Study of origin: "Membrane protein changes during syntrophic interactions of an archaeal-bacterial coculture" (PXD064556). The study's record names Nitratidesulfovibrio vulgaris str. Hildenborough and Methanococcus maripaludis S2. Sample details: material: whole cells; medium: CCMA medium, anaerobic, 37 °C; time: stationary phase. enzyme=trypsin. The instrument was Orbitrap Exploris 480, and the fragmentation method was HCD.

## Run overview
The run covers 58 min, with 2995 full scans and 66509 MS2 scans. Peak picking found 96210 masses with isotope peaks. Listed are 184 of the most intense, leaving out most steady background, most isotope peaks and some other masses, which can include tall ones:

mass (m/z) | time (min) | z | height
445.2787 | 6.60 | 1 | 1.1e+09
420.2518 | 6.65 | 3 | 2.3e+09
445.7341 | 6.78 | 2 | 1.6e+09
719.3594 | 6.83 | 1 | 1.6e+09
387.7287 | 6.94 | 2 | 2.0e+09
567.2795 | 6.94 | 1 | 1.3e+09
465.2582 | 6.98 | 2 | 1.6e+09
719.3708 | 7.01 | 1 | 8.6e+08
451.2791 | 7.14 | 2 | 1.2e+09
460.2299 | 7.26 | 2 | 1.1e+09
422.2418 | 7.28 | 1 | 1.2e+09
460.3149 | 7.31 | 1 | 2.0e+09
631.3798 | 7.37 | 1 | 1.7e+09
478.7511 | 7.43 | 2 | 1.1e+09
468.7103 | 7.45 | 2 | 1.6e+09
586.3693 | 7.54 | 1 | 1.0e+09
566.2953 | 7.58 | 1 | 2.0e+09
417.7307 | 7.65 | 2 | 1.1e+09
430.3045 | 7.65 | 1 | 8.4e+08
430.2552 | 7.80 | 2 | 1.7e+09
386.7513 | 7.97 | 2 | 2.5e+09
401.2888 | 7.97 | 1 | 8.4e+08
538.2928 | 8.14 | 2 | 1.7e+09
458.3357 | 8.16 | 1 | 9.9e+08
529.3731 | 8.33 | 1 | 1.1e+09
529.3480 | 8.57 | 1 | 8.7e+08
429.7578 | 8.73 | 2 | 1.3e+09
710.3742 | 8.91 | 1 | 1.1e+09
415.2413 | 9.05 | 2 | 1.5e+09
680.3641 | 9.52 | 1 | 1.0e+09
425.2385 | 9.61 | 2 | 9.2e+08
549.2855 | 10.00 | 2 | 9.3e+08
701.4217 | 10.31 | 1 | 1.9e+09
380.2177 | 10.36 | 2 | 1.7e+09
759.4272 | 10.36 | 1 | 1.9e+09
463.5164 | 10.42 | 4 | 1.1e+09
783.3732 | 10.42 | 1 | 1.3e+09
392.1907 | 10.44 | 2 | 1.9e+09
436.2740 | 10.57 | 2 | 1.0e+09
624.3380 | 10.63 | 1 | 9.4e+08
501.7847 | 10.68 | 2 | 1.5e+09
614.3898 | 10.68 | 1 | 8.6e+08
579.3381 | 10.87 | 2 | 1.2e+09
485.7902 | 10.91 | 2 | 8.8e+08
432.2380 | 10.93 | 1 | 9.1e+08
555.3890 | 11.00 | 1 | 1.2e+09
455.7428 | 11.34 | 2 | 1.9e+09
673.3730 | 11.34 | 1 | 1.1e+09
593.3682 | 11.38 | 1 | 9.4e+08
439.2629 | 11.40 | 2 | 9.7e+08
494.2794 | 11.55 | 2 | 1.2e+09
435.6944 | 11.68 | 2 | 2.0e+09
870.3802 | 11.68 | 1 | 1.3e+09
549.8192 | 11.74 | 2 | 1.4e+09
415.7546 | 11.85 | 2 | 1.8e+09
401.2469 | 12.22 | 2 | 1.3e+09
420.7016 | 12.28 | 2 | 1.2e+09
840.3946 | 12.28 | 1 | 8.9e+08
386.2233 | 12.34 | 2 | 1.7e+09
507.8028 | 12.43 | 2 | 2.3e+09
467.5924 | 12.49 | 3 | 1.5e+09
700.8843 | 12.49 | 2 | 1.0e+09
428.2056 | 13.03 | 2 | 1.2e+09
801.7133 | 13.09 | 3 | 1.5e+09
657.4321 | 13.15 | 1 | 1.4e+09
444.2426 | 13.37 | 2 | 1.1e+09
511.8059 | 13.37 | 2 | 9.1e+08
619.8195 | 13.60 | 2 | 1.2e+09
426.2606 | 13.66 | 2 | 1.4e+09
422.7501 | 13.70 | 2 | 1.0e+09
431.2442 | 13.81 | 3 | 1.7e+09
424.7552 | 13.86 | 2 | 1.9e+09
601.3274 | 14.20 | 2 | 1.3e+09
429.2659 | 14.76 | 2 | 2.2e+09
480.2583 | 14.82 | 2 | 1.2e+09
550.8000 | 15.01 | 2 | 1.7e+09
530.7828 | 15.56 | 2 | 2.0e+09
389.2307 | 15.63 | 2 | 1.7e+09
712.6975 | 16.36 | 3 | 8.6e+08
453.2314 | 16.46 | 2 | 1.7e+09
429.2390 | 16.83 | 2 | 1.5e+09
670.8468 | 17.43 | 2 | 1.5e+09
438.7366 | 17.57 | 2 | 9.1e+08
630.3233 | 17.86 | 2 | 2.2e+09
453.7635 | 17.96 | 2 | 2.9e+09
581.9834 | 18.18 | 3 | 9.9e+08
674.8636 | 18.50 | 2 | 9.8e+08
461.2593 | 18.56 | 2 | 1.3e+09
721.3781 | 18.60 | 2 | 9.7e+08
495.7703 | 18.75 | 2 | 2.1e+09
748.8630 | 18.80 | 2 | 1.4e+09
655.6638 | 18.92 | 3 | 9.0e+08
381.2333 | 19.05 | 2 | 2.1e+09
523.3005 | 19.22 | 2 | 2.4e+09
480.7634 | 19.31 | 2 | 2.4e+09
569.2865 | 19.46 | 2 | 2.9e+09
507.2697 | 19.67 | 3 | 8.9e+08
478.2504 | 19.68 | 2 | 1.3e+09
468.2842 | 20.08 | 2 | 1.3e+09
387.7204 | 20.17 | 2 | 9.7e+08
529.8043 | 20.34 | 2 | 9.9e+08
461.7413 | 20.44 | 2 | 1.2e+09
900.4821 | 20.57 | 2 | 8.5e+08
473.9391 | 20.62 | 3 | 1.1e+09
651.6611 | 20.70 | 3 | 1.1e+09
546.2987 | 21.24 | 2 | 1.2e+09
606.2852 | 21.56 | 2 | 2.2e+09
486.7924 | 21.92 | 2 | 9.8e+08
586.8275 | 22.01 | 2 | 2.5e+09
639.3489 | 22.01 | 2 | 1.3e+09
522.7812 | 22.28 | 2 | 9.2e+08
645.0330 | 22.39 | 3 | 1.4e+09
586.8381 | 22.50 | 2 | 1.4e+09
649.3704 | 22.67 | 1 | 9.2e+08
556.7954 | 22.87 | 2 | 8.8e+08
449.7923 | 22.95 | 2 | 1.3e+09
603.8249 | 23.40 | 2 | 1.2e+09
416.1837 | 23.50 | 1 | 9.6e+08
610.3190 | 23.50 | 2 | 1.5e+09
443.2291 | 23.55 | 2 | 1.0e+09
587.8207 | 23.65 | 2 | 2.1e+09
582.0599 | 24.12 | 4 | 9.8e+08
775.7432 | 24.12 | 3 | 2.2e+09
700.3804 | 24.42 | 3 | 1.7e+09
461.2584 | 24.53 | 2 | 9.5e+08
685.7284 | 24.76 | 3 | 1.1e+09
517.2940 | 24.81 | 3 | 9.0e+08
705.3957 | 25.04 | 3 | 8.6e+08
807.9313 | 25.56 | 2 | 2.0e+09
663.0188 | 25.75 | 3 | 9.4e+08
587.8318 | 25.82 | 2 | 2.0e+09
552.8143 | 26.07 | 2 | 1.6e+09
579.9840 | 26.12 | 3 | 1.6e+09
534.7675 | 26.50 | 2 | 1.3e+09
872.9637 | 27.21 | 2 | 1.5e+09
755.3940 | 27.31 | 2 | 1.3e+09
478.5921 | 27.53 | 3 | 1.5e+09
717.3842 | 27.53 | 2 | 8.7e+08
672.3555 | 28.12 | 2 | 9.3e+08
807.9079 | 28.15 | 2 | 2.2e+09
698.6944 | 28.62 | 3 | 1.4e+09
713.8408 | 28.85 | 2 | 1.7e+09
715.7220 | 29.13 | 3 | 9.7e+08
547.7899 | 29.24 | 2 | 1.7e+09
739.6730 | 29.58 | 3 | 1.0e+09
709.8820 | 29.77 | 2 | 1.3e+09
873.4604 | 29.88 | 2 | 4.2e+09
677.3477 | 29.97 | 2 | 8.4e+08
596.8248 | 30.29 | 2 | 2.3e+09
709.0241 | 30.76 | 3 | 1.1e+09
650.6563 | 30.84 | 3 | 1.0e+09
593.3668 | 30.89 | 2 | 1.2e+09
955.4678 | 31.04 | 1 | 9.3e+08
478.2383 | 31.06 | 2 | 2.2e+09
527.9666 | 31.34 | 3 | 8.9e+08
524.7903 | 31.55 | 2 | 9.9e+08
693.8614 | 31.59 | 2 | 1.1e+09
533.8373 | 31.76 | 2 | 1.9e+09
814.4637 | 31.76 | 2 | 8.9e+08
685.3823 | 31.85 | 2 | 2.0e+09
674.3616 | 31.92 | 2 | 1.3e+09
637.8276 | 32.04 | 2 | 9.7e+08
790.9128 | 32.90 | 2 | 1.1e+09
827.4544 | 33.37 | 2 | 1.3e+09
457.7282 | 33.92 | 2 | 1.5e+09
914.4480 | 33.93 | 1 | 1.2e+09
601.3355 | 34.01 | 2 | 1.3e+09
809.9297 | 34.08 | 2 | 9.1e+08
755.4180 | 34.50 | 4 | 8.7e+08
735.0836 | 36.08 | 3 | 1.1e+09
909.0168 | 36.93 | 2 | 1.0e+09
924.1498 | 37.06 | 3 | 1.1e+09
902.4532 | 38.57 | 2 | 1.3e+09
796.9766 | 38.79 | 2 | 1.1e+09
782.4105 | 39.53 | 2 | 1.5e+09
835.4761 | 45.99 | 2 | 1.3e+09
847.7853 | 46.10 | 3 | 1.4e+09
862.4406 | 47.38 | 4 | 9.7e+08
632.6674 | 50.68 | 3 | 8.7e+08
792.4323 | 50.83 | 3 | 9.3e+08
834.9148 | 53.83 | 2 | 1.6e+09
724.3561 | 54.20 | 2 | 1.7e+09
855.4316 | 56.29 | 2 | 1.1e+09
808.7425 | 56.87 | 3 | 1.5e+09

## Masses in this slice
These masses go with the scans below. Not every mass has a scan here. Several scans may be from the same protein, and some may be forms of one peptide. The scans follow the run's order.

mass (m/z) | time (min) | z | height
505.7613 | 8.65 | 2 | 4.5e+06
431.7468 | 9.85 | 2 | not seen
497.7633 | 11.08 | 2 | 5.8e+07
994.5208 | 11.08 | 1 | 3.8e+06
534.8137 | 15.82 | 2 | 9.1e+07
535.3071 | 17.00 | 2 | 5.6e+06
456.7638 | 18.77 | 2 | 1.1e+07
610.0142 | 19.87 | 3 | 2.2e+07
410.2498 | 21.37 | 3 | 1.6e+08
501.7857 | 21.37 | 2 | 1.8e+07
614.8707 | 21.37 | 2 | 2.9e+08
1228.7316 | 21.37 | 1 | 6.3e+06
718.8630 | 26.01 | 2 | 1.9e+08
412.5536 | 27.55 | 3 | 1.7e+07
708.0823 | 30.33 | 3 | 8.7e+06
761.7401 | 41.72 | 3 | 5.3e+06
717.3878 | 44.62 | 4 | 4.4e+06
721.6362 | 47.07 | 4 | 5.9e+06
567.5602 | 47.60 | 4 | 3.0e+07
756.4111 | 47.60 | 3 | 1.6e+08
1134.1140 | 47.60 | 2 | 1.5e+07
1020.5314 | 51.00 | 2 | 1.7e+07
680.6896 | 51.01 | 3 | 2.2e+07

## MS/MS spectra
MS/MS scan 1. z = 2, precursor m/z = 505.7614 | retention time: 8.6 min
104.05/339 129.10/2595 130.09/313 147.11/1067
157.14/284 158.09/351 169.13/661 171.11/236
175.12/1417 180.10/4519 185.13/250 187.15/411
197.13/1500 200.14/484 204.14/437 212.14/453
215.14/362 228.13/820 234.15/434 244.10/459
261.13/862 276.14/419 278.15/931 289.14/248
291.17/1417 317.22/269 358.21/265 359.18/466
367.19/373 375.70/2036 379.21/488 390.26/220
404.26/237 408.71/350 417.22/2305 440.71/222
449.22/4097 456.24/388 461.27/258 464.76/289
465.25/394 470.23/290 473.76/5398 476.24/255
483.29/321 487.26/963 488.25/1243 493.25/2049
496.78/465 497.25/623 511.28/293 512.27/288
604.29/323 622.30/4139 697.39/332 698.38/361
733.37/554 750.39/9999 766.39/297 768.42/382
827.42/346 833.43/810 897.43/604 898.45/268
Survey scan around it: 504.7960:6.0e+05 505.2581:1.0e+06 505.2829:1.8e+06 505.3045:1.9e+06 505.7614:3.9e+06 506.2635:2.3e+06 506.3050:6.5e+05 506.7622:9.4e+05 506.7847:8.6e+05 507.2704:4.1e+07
Putative peptide: LM[Oxidation]KENGFR - 99%
Fragment annotation: 750.39 is y6, 473.76 is precursor-CH4SO++, 622.30 is y5, 449.22 is y7++, 417.22 is y7-CH4SO++, 493.25 is y4, 375.70 is y6++, 197.13 is b2-CH4SO, 175.12 is y1, 261.13 is b2, 833.43 is y7-CH4SO, 497.25 is precursor-NH3++, 897.43 is y7, 733.37 is y6-NH3, 379.21 is y3, 276.14 is int M[Oxidation]K, 367.19 is y6-NH3++, 158.09 is y1-NH3, 104.05 is immonium M, 440.71 is y7-NH3++

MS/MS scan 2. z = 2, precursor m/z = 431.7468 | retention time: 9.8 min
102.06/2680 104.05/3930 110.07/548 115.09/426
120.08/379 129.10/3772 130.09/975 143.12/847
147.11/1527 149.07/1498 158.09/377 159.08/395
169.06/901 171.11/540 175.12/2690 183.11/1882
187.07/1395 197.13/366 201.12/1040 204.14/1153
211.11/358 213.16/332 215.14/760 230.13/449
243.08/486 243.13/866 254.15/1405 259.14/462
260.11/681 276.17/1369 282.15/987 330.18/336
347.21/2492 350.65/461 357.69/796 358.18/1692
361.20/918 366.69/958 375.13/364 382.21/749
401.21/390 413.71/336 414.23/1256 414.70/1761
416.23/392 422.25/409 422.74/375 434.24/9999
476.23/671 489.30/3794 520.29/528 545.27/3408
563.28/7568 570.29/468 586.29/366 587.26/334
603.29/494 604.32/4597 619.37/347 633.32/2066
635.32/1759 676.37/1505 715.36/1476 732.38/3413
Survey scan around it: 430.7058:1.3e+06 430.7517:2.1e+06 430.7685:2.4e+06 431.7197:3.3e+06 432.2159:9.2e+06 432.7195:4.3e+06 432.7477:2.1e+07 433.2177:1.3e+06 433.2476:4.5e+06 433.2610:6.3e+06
Putative peptide: VKDIMTR - 85%; or something unlisted - 15%
Fragment annotation: 104.05 is immonium M, 175.12 is y1, 635.32 is y5, 276.17 is y2, 382.21 is y6++, 520.29 is y4, 570.29 is b5-NH3, 259.14 is y2-NH3, 158.09 is y1-NH3, 422.74 is precursor-H2O++
Probable second peptide in the scan: EGLESATR, charge 2, m/z 431.72; its peaks: 187.07 is b2, 347.21 is y3, 434.24 is y4, 563.28 is y5, 676.37 is y6

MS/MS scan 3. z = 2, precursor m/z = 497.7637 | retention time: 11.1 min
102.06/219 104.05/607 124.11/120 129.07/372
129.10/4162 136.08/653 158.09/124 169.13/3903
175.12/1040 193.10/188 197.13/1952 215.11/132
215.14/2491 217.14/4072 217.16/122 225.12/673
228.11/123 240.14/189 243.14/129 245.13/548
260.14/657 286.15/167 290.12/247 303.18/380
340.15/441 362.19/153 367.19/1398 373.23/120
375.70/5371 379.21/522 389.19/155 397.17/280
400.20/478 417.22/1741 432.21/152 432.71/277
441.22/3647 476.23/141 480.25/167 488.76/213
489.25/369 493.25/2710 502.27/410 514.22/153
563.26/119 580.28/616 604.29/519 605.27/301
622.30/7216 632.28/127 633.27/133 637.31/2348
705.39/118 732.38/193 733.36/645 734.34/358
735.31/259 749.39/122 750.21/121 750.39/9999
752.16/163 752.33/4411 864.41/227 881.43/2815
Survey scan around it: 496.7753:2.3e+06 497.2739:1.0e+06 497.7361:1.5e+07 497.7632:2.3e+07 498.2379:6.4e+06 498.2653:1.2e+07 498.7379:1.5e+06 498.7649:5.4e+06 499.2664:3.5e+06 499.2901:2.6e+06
Relative to scan 1, this peptide measures about 16.00 Da lighter. The peaks in common include that scan's y1, y3, y4, y5, y6 and y6++. Shifted by that mass, divided by the ion's charge: scan 1's b2 to 245.13, y7 to 881.43, y7++ to 441.22.
Putative peptide: LMKENGFR - 99%
Fragment annotation: 750.39 is y6, 622.30 is y5, 375.70 is y6++, 217.14 is a2, 441.22 is y7++, 881.43 is y7, 493.25 is y4, 367.19 is y6-NH3++, 175.12 is y1, 260.14 is int MK, 733.36 is y6-NH3, 104.05 is immonium M, 245.13 is b2, 379.21 is y3, 604.29 is y5-H2O, 502.27 is b4, 489.25 is precursor-NH3++, 605.27 is y5-NH3, 432.71 is y7-NH3++, 102.06 is immonium E, 488.76 is precursor-H2O++, 732.38 is y6-H2O, 389.19 is int MKE, 362.19 is y3-NH3, 432.21 is y7-H2O++, 476.23 is y4-NH3, 158.09 is y1-NH3, 373.23 is b3
Probable second peptide in the scan: EIDGYNQR, charge 2, m/z 497.74; its peaks: 303.18 is y2, 417.22 is y3, 580.28 is y4, 637.31 is y5, 752.33 is y6

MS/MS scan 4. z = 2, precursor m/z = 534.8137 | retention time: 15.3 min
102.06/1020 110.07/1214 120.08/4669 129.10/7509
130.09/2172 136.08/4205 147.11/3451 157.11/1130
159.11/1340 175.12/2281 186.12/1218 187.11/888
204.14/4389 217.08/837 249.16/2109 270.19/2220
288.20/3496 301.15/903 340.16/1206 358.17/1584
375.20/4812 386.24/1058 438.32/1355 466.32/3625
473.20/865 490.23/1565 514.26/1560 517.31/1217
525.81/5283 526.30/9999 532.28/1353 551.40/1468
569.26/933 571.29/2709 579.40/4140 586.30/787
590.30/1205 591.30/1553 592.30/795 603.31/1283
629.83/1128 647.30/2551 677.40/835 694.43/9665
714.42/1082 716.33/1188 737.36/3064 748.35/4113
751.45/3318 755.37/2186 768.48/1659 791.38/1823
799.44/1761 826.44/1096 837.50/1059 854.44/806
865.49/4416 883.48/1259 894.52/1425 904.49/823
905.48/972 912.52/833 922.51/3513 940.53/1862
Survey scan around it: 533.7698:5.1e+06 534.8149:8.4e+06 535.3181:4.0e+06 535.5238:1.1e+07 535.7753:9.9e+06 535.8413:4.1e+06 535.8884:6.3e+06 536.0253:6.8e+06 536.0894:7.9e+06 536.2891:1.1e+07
Putative peptide: RLPVLDGNGK - 99%
Fragment annotation: 526.30 is precursor-NH3++, 694.43 is b6, 129.10 is y1-H2O, 525.81 is precursor-H2O++, 375.20 is y4, 865.49 is b8, 204.14 is y2, 579.40 is b5, 466.32 is b4, 922.51 is b9, 147.11 is y1, 751.45 is b7, 270.19 is b2, 130.09 is y1-NH3, 799.44 is y8, 358.17 is y4-NH3, 490.23 is y5, 551.40 is a5, 894.52 is y9-H2O, 438.32 is a4, 603.31 is y6, 186.12 is y2-H2O, 837.50 is a8, 905.48 is b9-NH3, 301.15 is y3-NH3, 187.11 is y2-NH3, 473.20 is y5-NH3, 677.40 is b6-NH3, 912.52 is y9

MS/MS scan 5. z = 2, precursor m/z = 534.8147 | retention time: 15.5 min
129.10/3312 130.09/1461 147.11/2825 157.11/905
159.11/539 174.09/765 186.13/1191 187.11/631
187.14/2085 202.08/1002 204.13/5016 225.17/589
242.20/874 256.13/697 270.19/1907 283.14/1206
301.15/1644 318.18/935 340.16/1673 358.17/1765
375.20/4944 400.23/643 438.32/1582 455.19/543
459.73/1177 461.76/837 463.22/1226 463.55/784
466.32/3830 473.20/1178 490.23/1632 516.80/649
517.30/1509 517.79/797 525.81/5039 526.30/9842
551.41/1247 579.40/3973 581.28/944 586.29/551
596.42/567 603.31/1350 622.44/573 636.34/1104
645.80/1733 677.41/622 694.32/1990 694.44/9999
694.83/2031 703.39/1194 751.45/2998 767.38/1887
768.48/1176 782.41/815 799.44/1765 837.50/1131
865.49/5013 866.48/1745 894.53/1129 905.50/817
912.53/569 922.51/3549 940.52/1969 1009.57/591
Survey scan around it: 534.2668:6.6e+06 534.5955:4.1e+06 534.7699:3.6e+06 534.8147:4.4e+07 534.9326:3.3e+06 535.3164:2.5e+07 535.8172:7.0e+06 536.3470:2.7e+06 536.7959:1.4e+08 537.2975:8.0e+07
Same precursor as scan 4 and at about the same time. Recurring here: scan 4's b9, y1, y2, y4, y5, y6, y8 and y9.
Putative peptide: RLPVLDGNGK - 99%
Fragment annotation: 526.30 is precursor-NH3++, 525.81 is precursor-H2O++, 204.13 is y2, 865.49 is b8, 375.20 is y4, 579.40 is b5, 466.32 is b4, 922.51 is b9, 129.10 is y1-H2O, 751.45 is b7, 147.11 is y1, 270.19 is b2, 358.17 is y4-NH3, 799.44 is y8, 301.15 is y3-NH3, 490.23 is y5, 438.32 is a4, 130.09 is y1-NH3, 603.31 is y6, 551.41 is a5, 186.13 is y2-H2O, 473.20 is y5-NH3, 837.50 is a8, 318.18 is y3, 242.20 is a2, 461.76 is b9++, 905.50 is b9-NH3, 782.41 is y8-NH3, 400.23 is y8++, 187.11 is y2-NH3, 677.41 is b6-NH3, 912.53 is y9, 586.29 is y6-NH3

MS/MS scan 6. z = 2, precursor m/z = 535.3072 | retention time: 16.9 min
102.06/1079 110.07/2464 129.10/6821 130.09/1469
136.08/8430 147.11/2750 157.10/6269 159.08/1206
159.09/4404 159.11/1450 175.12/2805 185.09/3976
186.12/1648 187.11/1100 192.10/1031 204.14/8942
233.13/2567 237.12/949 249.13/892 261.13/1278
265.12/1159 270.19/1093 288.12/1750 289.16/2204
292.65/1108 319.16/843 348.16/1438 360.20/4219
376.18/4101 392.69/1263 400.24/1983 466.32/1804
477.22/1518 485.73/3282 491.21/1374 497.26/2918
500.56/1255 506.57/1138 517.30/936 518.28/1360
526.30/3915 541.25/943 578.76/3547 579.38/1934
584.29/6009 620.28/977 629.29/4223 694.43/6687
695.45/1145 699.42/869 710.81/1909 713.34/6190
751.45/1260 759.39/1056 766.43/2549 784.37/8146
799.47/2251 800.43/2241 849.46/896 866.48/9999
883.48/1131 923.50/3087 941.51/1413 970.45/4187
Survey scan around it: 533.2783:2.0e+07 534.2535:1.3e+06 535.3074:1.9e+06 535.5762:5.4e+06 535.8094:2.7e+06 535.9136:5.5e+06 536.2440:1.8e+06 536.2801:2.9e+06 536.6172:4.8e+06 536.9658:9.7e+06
Compared with scan 5, this peptide measures about 0.98 Da heavier. The peaks in common include that scan's b2, b4, b7, y1 and y2. Moved by the same mass: that scan's b8 to 866.48, b9 to 923.50, y3 to 319.16, y4 to 376.18, y5 to 491.21.
Putative peptide: RLPVLDGN[Deamidated]GK - 99%
Fragment annotation: 866.48 is b8, 204.14 is y2, 129.10 is y1-H2O, 694.43 is b6, 376.18 is y4, 526.30 is precursor-H2O++, 923.50 is b9, 147.11 is y1, 466.32 is b4, 186.12 is y2-H2O, 130.09 is y1-NH3, 491.21 is y5, 751.45 is b7, 187.11 is y2-NH3, 270.19 is b2, 849.46 is b8-NH3, 319.16 is y3

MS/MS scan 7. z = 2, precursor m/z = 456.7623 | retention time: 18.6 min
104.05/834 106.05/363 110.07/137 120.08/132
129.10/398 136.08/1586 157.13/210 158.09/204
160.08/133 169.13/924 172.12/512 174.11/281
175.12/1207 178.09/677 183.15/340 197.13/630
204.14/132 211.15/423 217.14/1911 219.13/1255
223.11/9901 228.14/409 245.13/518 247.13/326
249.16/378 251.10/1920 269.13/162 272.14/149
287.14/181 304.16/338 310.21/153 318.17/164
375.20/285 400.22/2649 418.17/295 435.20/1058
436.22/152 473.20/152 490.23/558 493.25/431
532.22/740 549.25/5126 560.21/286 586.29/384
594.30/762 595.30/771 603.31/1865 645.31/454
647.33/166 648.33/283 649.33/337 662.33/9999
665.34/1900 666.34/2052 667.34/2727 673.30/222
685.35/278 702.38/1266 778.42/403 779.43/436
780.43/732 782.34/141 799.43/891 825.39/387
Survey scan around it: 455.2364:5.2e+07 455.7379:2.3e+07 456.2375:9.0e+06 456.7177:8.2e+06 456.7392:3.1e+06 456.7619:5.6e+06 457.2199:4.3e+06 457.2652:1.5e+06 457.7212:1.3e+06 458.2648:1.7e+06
Relative to scan 4, the neutral mass is about 156.10 Da lighter. The peaks in common include that scan's y2, y4, y5, y6 and y8. Shifted by that mass: scan 4's b4 to 310.21 (b3 here).
Putative peptide: LPVLDGNGK - 90%
Fragment annotation: 400.22 is y8++, 603.31 is y6, 702.38 is y7, 799.43 is y8, 490.23 is y5, 211.15 is b2, 129.10 is y1-H2O, 586.29 is y6-NH3, 183.15 is a2, 375.20 is y4, 685.35 is y7-NH3, 310.21 is b3, 473.20 is y5-NH3, 204.14 is y2
Probable second peptide in the scan: SYLNMER, charge 2, m/z 456.72; its peaks: 175.12 is y1, 251.10 is b2, 304.16 is y2, 435.20 is y3, 549.25 is y4, 662.33 is y5, 825.39 is y6

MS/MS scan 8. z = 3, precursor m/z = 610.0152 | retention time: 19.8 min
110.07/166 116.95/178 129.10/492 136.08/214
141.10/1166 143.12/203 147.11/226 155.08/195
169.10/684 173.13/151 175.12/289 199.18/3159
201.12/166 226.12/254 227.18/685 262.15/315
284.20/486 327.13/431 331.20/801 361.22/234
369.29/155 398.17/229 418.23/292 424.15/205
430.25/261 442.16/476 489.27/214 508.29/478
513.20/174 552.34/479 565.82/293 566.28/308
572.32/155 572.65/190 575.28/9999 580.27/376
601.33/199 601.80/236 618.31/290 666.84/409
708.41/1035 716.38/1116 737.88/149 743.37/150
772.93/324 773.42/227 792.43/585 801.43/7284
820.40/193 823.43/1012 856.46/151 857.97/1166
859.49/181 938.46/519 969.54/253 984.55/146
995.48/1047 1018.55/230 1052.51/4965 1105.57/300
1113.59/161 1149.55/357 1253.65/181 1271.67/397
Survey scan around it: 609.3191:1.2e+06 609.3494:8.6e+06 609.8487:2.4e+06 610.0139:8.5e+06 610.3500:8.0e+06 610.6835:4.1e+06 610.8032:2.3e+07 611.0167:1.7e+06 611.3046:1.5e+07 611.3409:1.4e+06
Putative peptide: LIGIVSDRDIKEASPSK - 99%
Fragment annotation: 801.43 is y15++, 199.18 is a2, 857.97 is y16++, 716.38 is y13++, 331.20 is y3, 227.18 is b2, 792.43 is y15-H2O++, 129.10 is y1-H2O, 284.20 is b3, 666.84 is y12++, 772.93 is y14++, 565.82 is y10++, 418.23 is y4, 618.31 is y6, 430.25 is y8++, 969.54 is b9, 147.11 is y1, 489.27 is y5, 572.65 is y16+++ iso1, 859.49 is y8, 1113.59 is y10-NH3, 572.32 is y16+++
Probable second peptide in the scan: APGGDDVTFVSR, charge 2, m/z 610.80; its peaks: 169.10 is b2, 175.12 is y1, 226.12 is b3, 262.15 is y2, 361.22 is y3, 398.17 is b5, 508.29 is y4, 708.41 is y6, 823.43 is y7, 938.46 is y8, 995.48 is y9, 1052.51 is y10

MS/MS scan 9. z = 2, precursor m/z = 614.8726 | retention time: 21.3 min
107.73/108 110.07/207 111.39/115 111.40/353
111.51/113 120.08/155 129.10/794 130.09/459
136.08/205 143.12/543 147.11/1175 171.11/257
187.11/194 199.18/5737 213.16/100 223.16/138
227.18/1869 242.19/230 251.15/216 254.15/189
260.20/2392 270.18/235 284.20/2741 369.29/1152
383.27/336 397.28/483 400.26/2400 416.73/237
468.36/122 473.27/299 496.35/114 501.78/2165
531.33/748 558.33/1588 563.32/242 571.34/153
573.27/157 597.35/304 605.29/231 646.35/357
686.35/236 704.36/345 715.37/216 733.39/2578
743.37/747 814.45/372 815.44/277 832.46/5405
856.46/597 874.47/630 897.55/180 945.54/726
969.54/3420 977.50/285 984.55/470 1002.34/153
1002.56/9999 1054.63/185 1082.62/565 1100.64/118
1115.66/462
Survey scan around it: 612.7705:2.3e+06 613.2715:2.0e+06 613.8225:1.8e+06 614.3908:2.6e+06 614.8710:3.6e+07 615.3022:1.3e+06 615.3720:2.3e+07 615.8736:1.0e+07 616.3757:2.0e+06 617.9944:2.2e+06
Compared with scan 8, this peptide measures about 599.29 Da lighter. Recurring here: scan 8's b2, b3, b9 and y1. Moved by the same mass, divided by the ion's charge: that scan's y8 to 260.20 (y2 here), y13++ to 416.73 (y7++ here), y14++ to 473.27 (y8++ here), y15++ to 501.78 (y9++ here), y16++ to 558.33 (y10++ here).
Putative peptide: LIGIVSDRDIK - 99%
Fragment annotation: 1002.56 is y9, 199.18 is a2, 832.46 is y7, 969.54 is b9, 284.20 is b3, 733.39 is y6, 260.20 is y2, 501.78 is y9++, 227.18 is b2, 558.33 is y10++, 147.11 is y1, 369.29 is a4, 129.10 is y1-H2O, 531.33 is y4, 945.54 is y8, 1082.62 is b10, 143.12 is int IG-CO, 397.28 is b4, 984.55 is y9-H2O, 1115.66 is y10, 130.09 is y1-NH3, 814.45 is y7-H2O, 646.35 is y5, 383.27 is int IGIV, 473.27 is y8++, 815.44 is y7-NH3, 171.11 is int IG, 416.73 is y7++, 270.18 is int GIV, 242.19 is y2-H2O, 715.37 is y6-H2O, 187.11 is int VS, 1054.63 is a10, 468.36 is a5, 496.35 is b5, 213.16 is int IV

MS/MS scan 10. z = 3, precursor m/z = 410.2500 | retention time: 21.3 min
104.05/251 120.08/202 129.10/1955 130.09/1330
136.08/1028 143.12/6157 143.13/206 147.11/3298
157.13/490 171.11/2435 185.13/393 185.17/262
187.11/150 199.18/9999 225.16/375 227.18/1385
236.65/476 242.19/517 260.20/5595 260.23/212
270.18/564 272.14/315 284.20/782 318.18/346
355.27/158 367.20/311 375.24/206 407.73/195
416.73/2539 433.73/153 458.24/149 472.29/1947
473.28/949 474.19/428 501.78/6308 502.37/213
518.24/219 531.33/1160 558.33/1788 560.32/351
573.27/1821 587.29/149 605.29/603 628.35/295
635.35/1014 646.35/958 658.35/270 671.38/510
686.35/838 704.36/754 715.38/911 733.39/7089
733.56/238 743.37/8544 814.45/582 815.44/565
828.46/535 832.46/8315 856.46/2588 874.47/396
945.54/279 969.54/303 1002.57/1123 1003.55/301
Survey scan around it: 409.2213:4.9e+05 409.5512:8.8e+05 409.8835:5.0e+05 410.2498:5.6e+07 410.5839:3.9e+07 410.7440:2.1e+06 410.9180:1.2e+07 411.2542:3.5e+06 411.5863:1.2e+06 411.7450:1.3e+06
Same neutral mass as scan 9, in a different charge state and at about the same time. Shared peaks include that scan's y6, y7, y7++, y8, y8++, y9, y9++ and y10++.
Putative peptide: LIGIVSDRDIK - 99%
Fragment annotation: 199.18 is a2, 832.46 is y7, 733.39 is y6, 501.78 is y9++, 143.12 is int IG-CO, 260.20 is y2, 147.11 is y1, 416.73 is y7++, 171.11 is int IG, 129.10 is y1-H2O, 558.33 is y10++, 227.18 is b2, 130.09 is y1-NH3, 531.33 is y4, 1002.57 is y9, 646.35 is y5, 473.28 is y8++, 715.38 is y6-H2O, 284.20 is b3, 270.18 is int GIV, 242.19 is y2-H2O, 474.19 is int SDRD, 272.14 is int DR, 367.20 is y6++, 969.54 is b9, 628.35 is y5-H2O, 945.54 is y8, 407.73 is y7-H2O++, 187.11 is int VS, 458.24 is int VSDR

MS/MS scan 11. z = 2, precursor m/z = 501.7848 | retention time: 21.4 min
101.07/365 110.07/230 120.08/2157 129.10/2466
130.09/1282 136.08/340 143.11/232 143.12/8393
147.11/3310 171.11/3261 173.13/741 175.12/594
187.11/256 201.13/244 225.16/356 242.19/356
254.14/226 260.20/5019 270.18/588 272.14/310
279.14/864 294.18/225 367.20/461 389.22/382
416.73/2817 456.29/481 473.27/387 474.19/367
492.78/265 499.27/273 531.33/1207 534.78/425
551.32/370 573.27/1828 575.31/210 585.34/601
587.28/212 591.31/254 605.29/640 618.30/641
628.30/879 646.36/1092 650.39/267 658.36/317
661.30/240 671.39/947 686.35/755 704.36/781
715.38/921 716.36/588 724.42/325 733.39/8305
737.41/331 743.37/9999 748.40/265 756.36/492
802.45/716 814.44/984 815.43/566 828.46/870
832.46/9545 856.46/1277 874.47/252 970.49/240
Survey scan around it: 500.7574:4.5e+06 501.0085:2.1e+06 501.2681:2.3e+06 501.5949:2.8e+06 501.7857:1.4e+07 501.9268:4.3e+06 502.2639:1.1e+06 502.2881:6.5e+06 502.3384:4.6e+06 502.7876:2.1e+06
Relative to scan 10, this peptide measures about 226.17 Da lighter. The two peak together, so the shorter may have broken off the longer in the ion source. The peaks in common include scan 10's y2, y4, y5, y6, y6++, y7, y7++ and y8++. Shifted by that mass: scan 10's b9 to 743.37 (b7 here).
Putative peptide: GIVSDRDIK - 99%
Fragment annotation: 743.37 is b7, 832.46 is y7, 143.12 is a2, 733.39 is y6, 260.20 is y2, 147.11 is y1, 171.11 is b2, 416.73 is y7++, 129.10 is y1-H2O, 130.09 is y1-NH3, 856.46 is b8, 531.33 is y4, 646.36 is y5, 814.44 is y7-H2O, 715.38 is y6-H2O, 828.46 is a8, 270.18 is b3, 716.36 is y6-NH3, 815.43 is y7-NH3, 367.20 is y6++, 473.27 is y8++, 242.19 is a3, 272.14 is int DR, 492.78 is precursor-H2O++, 187.11 is int VS

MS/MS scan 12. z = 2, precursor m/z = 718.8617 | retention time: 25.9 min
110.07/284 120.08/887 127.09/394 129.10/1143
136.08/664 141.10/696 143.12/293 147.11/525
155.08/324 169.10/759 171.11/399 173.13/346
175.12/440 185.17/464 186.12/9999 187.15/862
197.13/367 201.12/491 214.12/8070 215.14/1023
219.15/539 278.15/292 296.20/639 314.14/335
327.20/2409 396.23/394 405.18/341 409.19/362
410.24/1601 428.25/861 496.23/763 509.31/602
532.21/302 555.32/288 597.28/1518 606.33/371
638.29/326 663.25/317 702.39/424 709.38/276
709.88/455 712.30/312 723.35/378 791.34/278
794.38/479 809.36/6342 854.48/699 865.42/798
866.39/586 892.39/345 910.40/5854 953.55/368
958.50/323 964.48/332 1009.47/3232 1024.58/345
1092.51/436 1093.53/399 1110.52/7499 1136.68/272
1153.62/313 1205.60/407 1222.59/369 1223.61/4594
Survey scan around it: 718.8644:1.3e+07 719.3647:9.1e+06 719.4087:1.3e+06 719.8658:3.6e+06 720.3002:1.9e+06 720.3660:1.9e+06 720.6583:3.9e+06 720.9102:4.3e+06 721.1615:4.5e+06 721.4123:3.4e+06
Putative peptide: NVITVTPDTSMMK - 99%
Fragment annotation: 186.12 is a2, 214.12 is b2, 1110.52 is y10, 809.36 is y7, 910.40 is y8, 1223.61 is y11, 1009.47 is y9, 327.20 is b3, 410.24 is b4-H2O, 597.28 is y5, 129.10 is y1-H2O, 428.25 is b4, 496.23 is y4, 509.31 is b5-H2O, 147.11 is y1, 201.12 is int TV, 1092.51 is y10-H2O, 1205.60 is y11-H2O, 409.19 is y3, 173.13 is int TV-CO, 892.39 is y8-H2O, 405.18 is y7++, 314.14 is int TPD, 663.25 is int PDTSMM, 712.30 is y6, 532.21 is int PDTSM, 278.15 is y2, 791.34 is y7-H2O
Probable second peptide in the scan: TIEEVAASMGTTAR, charge 2, m/z 718.86; its peaks: 175.12 is y1, 723.35 is y7, 794.38 is y8, 865.42 is y9, 1093.53 is y11

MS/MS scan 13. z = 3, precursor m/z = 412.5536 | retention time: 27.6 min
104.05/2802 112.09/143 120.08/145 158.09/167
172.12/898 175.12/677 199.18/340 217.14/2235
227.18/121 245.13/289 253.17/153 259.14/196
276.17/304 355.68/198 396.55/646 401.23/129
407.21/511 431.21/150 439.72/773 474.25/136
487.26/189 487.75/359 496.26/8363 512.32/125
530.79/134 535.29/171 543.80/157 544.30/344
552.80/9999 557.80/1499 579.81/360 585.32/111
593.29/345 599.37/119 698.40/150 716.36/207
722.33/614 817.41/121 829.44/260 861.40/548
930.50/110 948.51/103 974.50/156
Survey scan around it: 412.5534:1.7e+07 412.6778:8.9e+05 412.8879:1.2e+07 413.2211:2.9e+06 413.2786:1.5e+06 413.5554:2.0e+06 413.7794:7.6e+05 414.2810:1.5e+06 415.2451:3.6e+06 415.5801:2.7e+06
Putative peptide: MLIREWMTR - 99%
Fragment annotation: 552.80 is y8++, 496.26 is y7++, 104.05 is immonium M, 217.14 is a2, 439.72 is y6++, 175.12 is y1, 722.33 is y5, 861.40 is y6-NH3, 407.21 is y3, 487.75 is y7-NH3++, 593.29 is y4, 544.30 is y8-NH3++, 199.18 is int LI-CO, 276.17 is y2, 245.13 is b2, 829.44 is b6, 259.14 is y2-NH3, 487.26 is y7-H2O++, 158.09 is y1-NH3, 543.80 is y8-H2O++, 974.50 is y7-NH3, 431.21 is y6-NH3++, 112.09 is immonium R-NH3, 227.18 is int LI, 585.32 is int IREW

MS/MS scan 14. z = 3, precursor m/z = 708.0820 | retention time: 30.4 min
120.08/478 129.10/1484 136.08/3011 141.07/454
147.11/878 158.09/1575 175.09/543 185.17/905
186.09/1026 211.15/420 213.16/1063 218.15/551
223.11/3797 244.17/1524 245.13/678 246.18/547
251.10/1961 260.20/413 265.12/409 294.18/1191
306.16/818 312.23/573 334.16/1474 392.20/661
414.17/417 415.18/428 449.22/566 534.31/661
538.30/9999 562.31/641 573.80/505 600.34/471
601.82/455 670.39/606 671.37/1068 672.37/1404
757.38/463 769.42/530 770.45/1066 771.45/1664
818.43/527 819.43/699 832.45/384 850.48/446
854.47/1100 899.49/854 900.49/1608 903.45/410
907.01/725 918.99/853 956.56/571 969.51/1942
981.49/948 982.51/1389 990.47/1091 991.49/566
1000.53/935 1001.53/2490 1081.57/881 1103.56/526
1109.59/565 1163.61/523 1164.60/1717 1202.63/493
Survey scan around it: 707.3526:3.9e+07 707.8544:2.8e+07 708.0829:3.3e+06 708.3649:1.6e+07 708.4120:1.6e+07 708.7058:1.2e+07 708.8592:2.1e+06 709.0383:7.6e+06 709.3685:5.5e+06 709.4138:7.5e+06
Compared with scan 9, this peptide measures about 893.49 Da heavier. The peaks in common include that scan's y1, y2 and y7.
Putative peptide: LPVLDGNGKLIGIVSDRDIK - 90%
Fragment annotation: 129.10 is y1-H2O, 147.11 is y1, 907.01 is y17++, 670.39 is y12-NH3++, 956.56 is y18++, 850.48 is y16++, 211.15 is b2, 260.20 is y2, 832.45 is y7
Probable second peptide in the scan: SYYTEVAENLPK, charge 2, m/z 707.36; its peaks: 244.17 is y2, 251.10 is b2, 414.17 is b3, 600.34 is y5, 770.45 is y7, 899.49 is y8, 1163.61 is y10

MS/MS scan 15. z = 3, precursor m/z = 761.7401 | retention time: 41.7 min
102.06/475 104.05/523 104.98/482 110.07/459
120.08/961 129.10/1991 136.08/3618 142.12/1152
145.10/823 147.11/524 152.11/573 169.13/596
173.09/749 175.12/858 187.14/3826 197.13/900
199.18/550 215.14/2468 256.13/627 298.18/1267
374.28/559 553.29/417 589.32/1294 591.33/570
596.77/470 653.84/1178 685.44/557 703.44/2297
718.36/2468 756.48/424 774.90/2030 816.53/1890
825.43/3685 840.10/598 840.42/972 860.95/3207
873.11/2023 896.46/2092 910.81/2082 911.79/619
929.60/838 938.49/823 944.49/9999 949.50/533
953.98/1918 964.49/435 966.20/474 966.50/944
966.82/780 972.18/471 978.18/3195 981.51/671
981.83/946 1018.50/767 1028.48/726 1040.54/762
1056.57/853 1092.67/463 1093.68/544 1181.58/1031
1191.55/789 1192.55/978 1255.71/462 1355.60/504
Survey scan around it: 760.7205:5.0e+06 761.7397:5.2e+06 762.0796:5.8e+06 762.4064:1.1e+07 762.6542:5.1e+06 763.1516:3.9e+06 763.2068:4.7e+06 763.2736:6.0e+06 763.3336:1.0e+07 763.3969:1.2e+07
Putative peptide: ATTLDM[Oxidation]HELYYLLSEIKVK - 90%
Fragment annotation: 136.08 is immonium Y, 703.44 is y6, 129.10 is y1-H2O, 1192.55 is b10 iso1, 929.60 is y8, 145.10 is a2, 1191.55 is b10, 173.09 is b2, 1028.48 is b9, 256.13 is b3-H2O, 374.28 is y3, 1093.68 is y9 iso1, 147.11 is y1, 104.05 is immonium M, 102.06 is immonium E, 1092.67 is y9, 110.07 is immonium H

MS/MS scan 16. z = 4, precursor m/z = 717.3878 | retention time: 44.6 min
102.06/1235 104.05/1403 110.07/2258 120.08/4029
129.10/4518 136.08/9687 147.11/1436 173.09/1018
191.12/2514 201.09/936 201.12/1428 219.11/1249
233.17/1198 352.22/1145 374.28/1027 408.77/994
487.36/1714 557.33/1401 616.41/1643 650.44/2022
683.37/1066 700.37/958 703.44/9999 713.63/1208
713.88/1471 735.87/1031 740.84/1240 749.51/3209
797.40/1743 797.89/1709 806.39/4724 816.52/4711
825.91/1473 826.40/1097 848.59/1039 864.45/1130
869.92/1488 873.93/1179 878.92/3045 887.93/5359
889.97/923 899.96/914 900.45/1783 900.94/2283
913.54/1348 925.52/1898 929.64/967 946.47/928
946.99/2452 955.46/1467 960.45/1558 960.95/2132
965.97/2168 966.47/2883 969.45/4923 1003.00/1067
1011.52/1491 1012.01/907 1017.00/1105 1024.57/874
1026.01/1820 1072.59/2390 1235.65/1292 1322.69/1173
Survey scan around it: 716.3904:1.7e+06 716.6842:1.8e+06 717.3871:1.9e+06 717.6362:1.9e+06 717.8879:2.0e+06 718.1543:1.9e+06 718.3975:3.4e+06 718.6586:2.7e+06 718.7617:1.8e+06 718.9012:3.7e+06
Compared with scan 15, the neutral mass is about 583.32 Da heavier. Shared peaks include that scan's y1, y3 and y6.
Putative peptide: EASPSKATTLDMHELYYLLSEIKVK - 90%
Fragment annotation: 703.44 is y6, 136.08 is immonium Y, 887.93 is b16++, 969.45 is b17++, 806.39 is b15++, 816.52 is y7, 129.10 is y1-H2O, 878.92 is b16-H2O++, 110.07 is immonium H, 960.95 is b17-NH3++, 1026.01 is b18++, 487.36 is y4, 797.89 is b15-NH3++, 616.41 is y5, 960.45 is b17-H2O++, 147.11 is y1, 201.12 is int LS, 104.05 is immonium M, 740.84 is b14-H2O++, 102.06 is a1, 352.22 is y6++, 1017.00 is b18-H2O++, 374.28 is y3, 173.09 is a2, 408.77 is y7++, 201.09 is b2

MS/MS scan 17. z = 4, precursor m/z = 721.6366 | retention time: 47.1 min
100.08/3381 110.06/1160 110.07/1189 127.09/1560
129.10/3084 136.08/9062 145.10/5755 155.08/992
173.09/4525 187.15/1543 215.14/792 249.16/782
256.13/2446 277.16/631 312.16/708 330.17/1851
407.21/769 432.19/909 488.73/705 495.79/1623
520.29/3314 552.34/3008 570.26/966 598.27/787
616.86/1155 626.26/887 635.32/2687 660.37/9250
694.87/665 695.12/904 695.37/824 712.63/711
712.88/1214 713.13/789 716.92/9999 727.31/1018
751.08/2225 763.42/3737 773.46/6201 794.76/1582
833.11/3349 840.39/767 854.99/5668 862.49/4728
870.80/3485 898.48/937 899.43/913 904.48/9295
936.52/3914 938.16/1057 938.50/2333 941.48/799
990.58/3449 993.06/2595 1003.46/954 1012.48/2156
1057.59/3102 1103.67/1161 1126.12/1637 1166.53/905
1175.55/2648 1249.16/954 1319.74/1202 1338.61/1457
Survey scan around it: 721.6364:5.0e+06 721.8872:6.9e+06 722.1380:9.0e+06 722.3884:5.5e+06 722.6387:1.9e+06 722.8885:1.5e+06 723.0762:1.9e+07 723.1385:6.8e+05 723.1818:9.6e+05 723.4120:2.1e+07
Putative peptide: ATTLDMHELYYLLSEIKVKDIMTR - 99%
Fragment annotation: 716.92 is y12++, 904.48 is y22+++, 660.37 is y11++, 136.08 is immonium Y, 773.46 is y13++, 145.10 is a2, 854.99 is y14++, 862.49 is y7, 173.09 is b2, 936.52 is y15++, 763.42 is y6, 870.80 is y21+++, 990.58 is y8, 833.11 is y20+++, 520.29 is y4, 1057.59 is y17++, 552.34 is y9++, 635.32 is y5, 1175.55 is b10, 993.06 is y16++, 256.13 is b3-H2O, 938.50 is y23+++ iso1, 751.08 is y18+++, 1012.48 is b9, 330.17 is int TLD, 1126.12 is y18++, 495.79 is y8++, 794.76 is y19+++, 187.15 is int TL-CO, 1338.61 is b11, 1319.74 is y11, 110.07 is immonium H, 1103.67 is y9, 616.86 is y10++, 938.16 is y23+++, 155.08 is b2-H2O, 1249.16 is y20++, 215.14 is int TL, 249.16 is int LY-CO, 407.21 is y3, 312.16 is int TLD-H2O, 277.16 is int LY

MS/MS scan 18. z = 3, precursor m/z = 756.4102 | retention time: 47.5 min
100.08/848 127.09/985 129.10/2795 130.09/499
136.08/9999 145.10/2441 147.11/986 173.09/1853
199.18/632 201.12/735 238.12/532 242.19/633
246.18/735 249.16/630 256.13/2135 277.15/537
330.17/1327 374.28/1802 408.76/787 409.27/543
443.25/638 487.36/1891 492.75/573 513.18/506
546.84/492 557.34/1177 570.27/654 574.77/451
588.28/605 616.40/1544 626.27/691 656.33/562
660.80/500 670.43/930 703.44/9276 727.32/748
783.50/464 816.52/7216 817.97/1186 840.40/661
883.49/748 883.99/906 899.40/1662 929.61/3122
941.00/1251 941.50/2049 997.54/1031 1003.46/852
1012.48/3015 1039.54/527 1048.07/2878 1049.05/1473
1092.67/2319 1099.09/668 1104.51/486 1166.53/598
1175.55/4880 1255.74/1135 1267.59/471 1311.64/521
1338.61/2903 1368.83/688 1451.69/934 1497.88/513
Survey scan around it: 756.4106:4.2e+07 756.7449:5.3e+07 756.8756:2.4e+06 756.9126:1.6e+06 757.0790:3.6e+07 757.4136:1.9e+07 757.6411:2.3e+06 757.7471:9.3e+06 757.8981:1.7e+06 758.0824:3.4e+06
Against scan 15, this peptide measures about 15.99 Da lighter. Shared peaks include that scan's b2, y1, y3, y6, y8 and y9. Moved by the same mass: that scan's b9 to 1012.48, b10 to 1175.55.
Putative peptide: ATTLDMHELYYLLSEIKVK - 99%
Fragment annotation: 136.08 is immonium Y, 703.44 is y6, 816.52 is y7, 1175.55 is b10, 929.61 is y8, 1012.48 is b9, 1338.61 is b11, 1048.07 is y17++, 129.10 is y1-H2O, 145.10 is a2, 1092.67 is y9, 256.13 is b3-H2O, 941.50 is y15++ iso1, 487.36 is y4, 173.09 is b2, 374.28 is y3, 899.40 is b8, 616.40 is y5, 330.17 is int TLD, 941.00 is y15++, 817.97 is y13++, 1255.74 is y10, 997.54 is y16++, 147.11 is y1, 1451.69 is b12, 883.99 is y14++ iso1, 408.76 is y7++, 883.49 is y14++, 201.12 is int LS, 246.18 is y2, 1368.83 is y11, 443.25 is int LLSE, 242.19 is int IK, 249.16 is int LY-CO, 588.28 is b10++, 277.15 is int LY, 1039.54 is y17-NH3++, 1497.88 is y12, 513.18 is int DMHE, 660.80 is b11-H2O++, 130.09 is y1-NH3, 546.84 is y9++

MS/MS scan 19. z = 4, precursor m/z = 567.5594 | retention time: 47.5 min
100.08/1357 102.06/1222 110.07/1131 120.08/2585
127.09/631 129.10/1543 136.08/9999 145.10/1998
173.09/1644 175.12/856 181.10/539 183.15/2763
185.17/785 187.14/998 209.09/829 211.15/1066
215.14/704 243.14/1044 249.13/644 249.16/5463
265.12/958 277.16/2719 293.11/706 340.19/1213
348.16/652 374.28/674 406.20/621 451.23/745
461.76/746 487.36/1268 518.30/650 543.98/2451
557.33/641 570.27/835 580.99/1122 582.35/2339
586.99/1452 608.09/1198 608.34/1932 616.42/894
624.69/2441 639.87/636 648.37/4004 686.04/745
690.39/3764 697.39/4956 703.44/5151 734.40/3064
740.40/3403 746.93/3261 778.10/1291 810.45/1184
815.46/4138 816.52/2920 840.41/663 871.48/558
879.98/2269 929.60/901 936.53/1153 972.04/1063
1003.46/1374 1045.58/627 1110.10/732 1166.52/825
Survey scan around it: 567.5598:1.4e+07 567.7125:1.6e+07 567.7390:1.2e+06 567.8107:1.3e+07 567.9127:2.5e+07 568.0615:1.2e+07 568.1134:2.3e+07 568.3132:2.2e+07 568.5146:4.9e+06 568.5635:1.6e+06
The same neutral mass as scan 18, at another charge and at about the same time. Shared peaks include that scan's b2, y3, y4, y6, y7 and y8.
Putative peptide: ATTLDMHELYYLLSEIKVK - 90%
Fragment annotation: 136.08 is immonium Y, 703.44 is y6, 816.52 is y7, 145.10 is a2, 173.09 is b2, 129.10 is y1-H2O, 487.36 is y4, 102.06 is immonium E, 110.07 is immonium H, 929.60 is y8, 374.28 is y3, 406.20 is int ELY

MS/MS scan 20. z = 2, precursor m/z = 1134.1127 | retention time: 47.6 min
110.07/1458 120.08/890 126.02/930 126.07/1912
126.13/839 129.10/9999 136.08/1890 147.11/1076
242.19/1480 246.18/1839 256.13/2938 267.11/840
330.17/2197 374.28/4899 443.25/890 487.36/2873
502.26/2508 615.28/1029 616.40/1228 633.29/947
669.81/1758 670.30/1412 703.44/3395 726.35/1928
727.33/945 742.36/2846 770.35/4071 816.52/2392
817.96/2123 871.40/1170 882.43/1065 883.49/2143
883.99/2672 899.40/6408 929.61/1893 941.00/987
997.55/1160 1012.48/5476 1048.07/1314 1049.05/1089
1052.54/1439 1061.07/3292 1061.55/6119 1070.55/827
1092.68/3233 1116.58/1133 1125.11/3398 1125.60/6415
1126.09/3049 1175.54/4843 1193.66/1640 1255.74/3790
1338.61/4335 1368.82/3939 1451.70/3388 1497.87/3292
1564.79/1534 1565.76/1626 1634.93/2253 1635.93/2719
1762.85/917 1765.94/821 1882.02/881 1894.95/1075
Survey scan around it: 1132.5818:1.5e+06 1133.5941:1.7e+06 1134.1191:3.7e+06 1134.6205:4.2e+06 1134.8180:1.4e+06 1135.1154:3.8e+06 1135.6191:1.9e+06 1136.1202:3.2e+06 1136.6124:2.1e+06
The same neutral mass as scan 18, at another charge and at about the same time. Recurring here: that scan's y10, y11, y12, y13++, y14++, y15++, y16++ and y17++.
Putative peptide: ATTLDMHELYYLLSEIKVK - 99%
Fragment annotation: 129.10 is y1-H2O, 1125.60 is precursor-NH3++, 899.40 is b8, 1012.48 is b9, 374.28 is y3, 1175.54 is b10, 1338.61 is b11, 770.35 is b7, 1368.82 is y11, 1255.74 is y10, 1125.11 is precursor-H2O++, 703.44 is y6, 1451.70 is b12, 1061.07 is b18++, 1497.87 is y12, 1092.68 is y9, 256.13 is b3-H2O, 487.36 is y4, 742.36 is a7, 1635.93 is y13 iso1, 502.26 is b5, 816.52 is y7, 1634.93 is y13, 330.17 is int TLD, 883.49 is y14++, 817.96 is y13++, 726.35 is b12++, 929.61 is y8, 136.08 is immonium Y, 246.18 is y2, 669.81 is b11++, 1564.79 is b13, 242.19 is int IK, 110.07 is immonium H, 1052.54 is b18-NH3++, 1048.07 is y17++, 616.40 is y5, 871.40 is a8, 997.55 is y16++, 147.11 is y1, 615.28 is b6-H2O, 941.00 is y15++, 633.29 is b6, 1762.85 is b15-H2O, 443.25 is int LLSE, 267.11 is int HE

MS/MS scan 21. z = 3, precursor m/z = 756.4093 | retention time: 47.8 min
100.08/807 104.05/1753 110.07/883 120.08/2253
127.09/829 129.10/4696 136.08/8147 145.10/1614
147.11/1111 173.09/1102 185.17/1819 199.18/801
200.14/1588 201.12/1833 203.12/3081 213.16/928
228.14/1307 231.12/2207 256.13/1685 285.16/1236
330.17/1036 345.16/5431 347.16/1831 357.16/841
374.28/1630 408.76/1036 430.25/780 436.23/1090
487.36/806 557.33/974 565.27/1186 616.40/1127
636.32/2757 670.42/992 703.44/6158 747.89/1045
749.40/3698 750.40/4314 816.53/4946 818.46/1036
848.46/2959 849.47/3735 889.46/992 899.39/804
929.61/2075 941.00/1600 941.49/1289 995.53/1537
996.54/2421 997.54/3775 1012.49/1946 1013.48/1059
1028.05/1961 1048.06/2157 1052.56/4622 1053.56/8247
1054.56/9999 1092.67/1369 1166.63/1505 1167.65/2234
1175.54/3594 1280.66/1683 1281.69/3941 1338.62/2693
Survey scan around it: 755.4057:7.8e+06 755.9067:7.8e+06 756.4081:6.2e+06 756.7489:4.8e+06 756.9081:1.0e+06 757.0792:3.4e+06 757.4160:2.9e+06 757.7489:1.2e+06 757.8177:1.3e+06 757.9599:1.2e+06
Same neutral mass as scan 19, in a different charge state and at about the same time. Shared peaks include scan 19's b2, y3, y4, y6, y7 and y8.
Putative peptide: ATTLDMHELYYLLSEIKVK - 99%
Fragment annotation: 136.08 is immonium Y, 703.44 is y6, 816.53 is y7, 129.10 is y1-H2O, 750.40 is precursor-H2O+++, 997.54 is y16++, 1175.54 is b10, 1338.62 is b11, 1048.06 is y17++, 929.61 is y8, 1012.49 is b9, 104.05 is immonium M, 256.13 is b3-H2O, 374.28 is y3, 145.10 is a2, 941.00 is y15++, 1092.67 is y9, 616.40 is y5, 147.11 is y1, 173.09 is b2, 330.17 is int TLD, 408.76 is y7++, 110.07 is immonium H, 487.36 is y4, 899.39 is b8
Probable second peptide in the scan: MVNLGFVIAEFNR, charge 2, m/z 755.40; its peaks: 231.12 is b2, 345.16 is b3, 436.23 is y3, 565.27 is y4, 636.32 is y5, 749.40 is y6, 848.46 is y7, 1052.56 is y9

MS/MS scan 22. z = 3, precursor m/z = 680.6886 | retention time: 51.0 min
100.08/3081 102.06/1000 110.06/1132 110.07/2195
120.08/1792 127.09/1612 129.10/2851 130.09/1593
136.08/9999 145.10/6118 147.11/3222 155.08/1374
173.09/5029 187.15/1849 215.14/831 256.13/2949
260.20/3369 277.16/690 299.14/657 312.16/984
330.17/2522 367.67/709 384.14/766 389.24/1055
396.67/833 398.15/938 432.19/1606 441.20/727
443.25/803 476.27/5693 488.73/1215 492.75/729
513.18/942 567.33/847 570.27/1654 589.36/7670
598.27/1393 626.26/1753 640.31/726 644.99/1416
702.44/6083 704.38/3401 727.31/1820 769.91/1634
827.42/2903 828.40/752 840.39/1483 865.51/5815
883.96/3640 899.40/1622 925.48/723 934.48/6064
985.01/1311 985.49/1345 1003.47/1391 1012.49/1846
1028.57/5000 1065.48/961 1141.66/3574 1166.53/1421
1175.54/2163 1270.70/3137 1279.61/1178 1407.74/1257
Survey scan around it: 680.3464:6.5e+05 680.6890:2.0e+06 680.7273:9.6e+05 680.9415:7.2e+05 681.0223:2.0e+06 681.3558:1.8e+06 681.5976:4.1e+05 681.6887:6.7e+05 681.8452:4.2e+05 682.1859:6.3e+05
Relative to scan 21, this peptide measures about 227.16 Da lighter. The peaks in common include that scan's b2, b8, b9, b10 and y1. Moved by the same mass: scan 21's y4 to 260.20 (y2 here), y5 to 389.24 (y3 here), y6 to 476.27 (y4 here), y7 to 589.36 (y5 here), y8 to 702.44 (y6 here).
Putative peptide: ATTLDMHELYYLLSEIK - 99%
Fragment annotation: 136.08 is immonium Y, 589.36 is y5, 145.10 is a2, 702.44 is y6, 934.48 is y15++, 865.51 is y7, 476.27 is y4, 173.09 is b2, 1028.57 is y8, 883.96 is y14++, 1141.66 is y9, 704.38 is y11++, 260.20 is y2, 147.11 is y1, 1270.70 is y10, 256.13 is b3-H2O, 827.42 is y13++, 129.10 is y1-H2O, 330.17 is int TLD, 110.07 is immonium H, 1175.54 is b10, 187.15 is int TL-CO, 1012.49 is b9, 769.91 is y12++, 899.40 is b8, 130.09 is y1-NH3, 155.08 is b2-H2O, 985.01 is y16++, 389.24 is y3, 102.06 is immonium E, 312.16 is int TLD-H2O, 513.18 is int DMHE, 398.15 is int MHE, 215.14 is int TL, 443.25 is int LLSE, 384.14 is int DMH, 441.20 is b8-H2O++, 925.48 is y15-H2O++, 277.16 is int LY

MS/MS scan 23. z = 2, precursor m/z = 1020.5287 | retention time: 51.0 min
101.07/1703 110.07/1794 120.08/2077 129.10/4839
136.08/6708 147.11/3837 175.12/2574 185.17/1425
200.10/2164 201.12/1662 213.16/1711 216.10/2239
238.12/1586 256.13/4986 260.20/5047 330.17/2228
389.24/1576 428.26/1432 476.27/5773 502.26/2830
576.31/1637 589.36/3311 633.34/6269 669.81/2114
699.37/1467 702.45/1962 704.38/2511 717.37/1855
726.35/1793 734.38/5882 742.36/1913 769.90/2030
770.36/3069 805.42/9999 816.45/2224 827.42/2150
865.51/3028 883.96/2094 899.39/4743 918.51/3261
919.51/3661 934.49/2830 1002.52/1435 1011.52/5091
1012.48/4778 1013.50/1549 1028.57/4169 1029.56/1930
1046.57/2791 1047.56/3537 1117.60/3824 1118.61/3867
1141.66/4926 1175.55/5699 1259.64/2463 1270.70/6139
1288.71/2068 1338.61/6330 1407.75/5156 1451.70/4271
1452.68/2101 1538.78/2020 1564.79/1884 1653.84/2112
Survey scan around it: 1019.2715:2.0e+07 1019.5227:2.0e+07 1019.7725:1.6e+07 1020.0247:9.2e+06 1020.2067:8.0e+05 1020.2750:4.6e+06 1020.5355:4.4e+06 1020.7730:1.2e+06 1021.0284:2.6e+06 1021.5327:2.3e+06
The same neutral mass as scan 22, in a different charge state and at about the same time. The peaks in common include that scan's y8, y9, y10, y11++, y12++, y13++, y14++ and y15++.
Putative peptide: ATTLDMHELYYLLSEIK - 99%
Fragment annotation: 136.08 is immonium Y, 1338.61 is b11, 1270.70 is y10, 476.27 is y4, 1175.55 is b10, 1407.75 is y11, 1011.52 is precursor-H2O++, 260.20 is y2, 256.13 is b3-H2O, 1141.66 is y9, 129.10 is y1-H2O, 1012.48 is b9, 899.39 is b8, 1451.70 is b12, 1028.57 is y8, 147.11 is y1, 589.36 is y5, 770.36 is b7, 865.51 is y7, 502.26 is b5, 934.49 is y15++, 704.38 is y11++, 827.42 is y13++, 669.81 is b11++, 1653.84 is y13, 883.96 is y14++, 769.90 is y12++, 1538.78 is y12, 702.45 is y6, 742.36 is a7, 1564.79 is b13, 110.07 is immonium H, 726.35 is b12++, 201.12 is int LS, 389.24 is y3

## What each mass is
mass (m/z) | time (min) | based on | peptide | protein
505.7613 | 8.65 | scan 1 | LM[Oxidation]KENGFR | CBS domain protein/ACT domain protein (Q727T0)
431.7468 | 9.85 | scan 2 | VKDIMTR | CBS domain protein/ACT domain protein (Q727T0)
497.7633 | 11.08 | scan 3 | LMKENGFR | CBS domain protein/ACT domain protein (Q727T0)
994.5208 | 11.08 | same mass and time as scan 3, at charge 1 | LMKENGFR | CBS domain protein/ACT domain protein (Q727T0)
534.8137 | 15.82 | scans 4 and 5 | RLPVLDGNGK | CBS domain protein/ACT domain protein (Q727T0)
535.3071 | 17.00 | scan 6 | RLPVLDGN[Deamidated]GK | CBS domain protein/ACT domain protein (Q727T0)
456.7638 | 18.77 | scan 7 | LPVLDGNGK | CBS domain protein/ACT domain protein (Q727T0)
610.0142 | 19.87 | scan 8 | LIGIVSDRDIKEASPSK | CBS domain protein/ACT domain protein (Q727T0)
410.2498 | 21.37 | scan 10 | LIGIVSDRDIK | CBS domain protein/ACT domain protein (Q727T0)
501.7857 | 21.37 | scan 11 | GIVSDRDIK | CBS domain protein/ACT domain protein (Q727T0)
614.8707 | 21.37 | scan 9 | LIGIVSDRDIK | CBS domain protein/ACT domain protein (Q727T0)
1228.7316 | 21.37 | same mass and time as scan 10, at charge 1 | LIGIVSDRDIK | CBS domain protein/ACT domain protein (Q727T0)
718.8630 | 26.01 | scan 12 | NVITVTPDTSMMK | CBS domain protein/ACT domain protein (Q727T0)
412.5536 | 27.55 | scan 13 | MLIREWMTR | CBS domain protein/ACT domain protein (Q727T0)
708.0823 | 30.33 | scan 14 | LPVLDGNGKLIGIVSDRDIK | CBS domain protein/ACT domain protein (Q727T0)
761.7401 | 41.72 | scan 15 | ATTLDM[Oxidation]HELYYLLSEIKVK | CBS domain protein/ACT domain protein (Q727T0)
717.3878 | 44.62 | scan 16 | EASPSKATTLDMHELYYLLSEIKVK | CBS domain protein/ACT domain protein (Q727T0)
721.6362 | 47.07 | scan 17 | ATTLDMHELYYLLSEIKVKDIMTR | CBS domain protein/ACT domain protein (Q727T0)
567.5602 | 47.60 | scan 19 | ATTLDMHELYYLLSEIKVK | CBS domain protein/ACT domain protein (Q727T0)
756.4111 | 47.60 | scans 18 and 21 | ATTLDMHELYYLLSEIKVK | CBS domain protein/ACT domain protein (Q727T0)
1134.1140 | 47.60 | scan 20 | ATTLDMHELYYLLSEIKVK | CBS domain protein/ACT domain protein (Q727T0)
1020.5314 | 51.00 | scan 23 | ATTLDMHELYYLLSEIK | CBS domain protein/ACT domain protein (Q727T0)
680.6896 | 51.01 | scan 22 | ATTLDMHELYYLLSEIK | CBS domain protein/ACT domain protein (Q727T0)

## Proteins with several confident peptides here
- Scans 1, 2, 3, 4, 5, 6, 7, 8, 9, 10, 11, 12, 13, 14, 15, 16, 17, 18, 19, 20, 21, 22 and 23: 14 peptides of CBS domain protein/ACT domain protein (DVU_2774, Q727T0, Nitratidesulfovibrio vulgaris). These scans cover residues 1-22 and 26-84 of its 227 residues.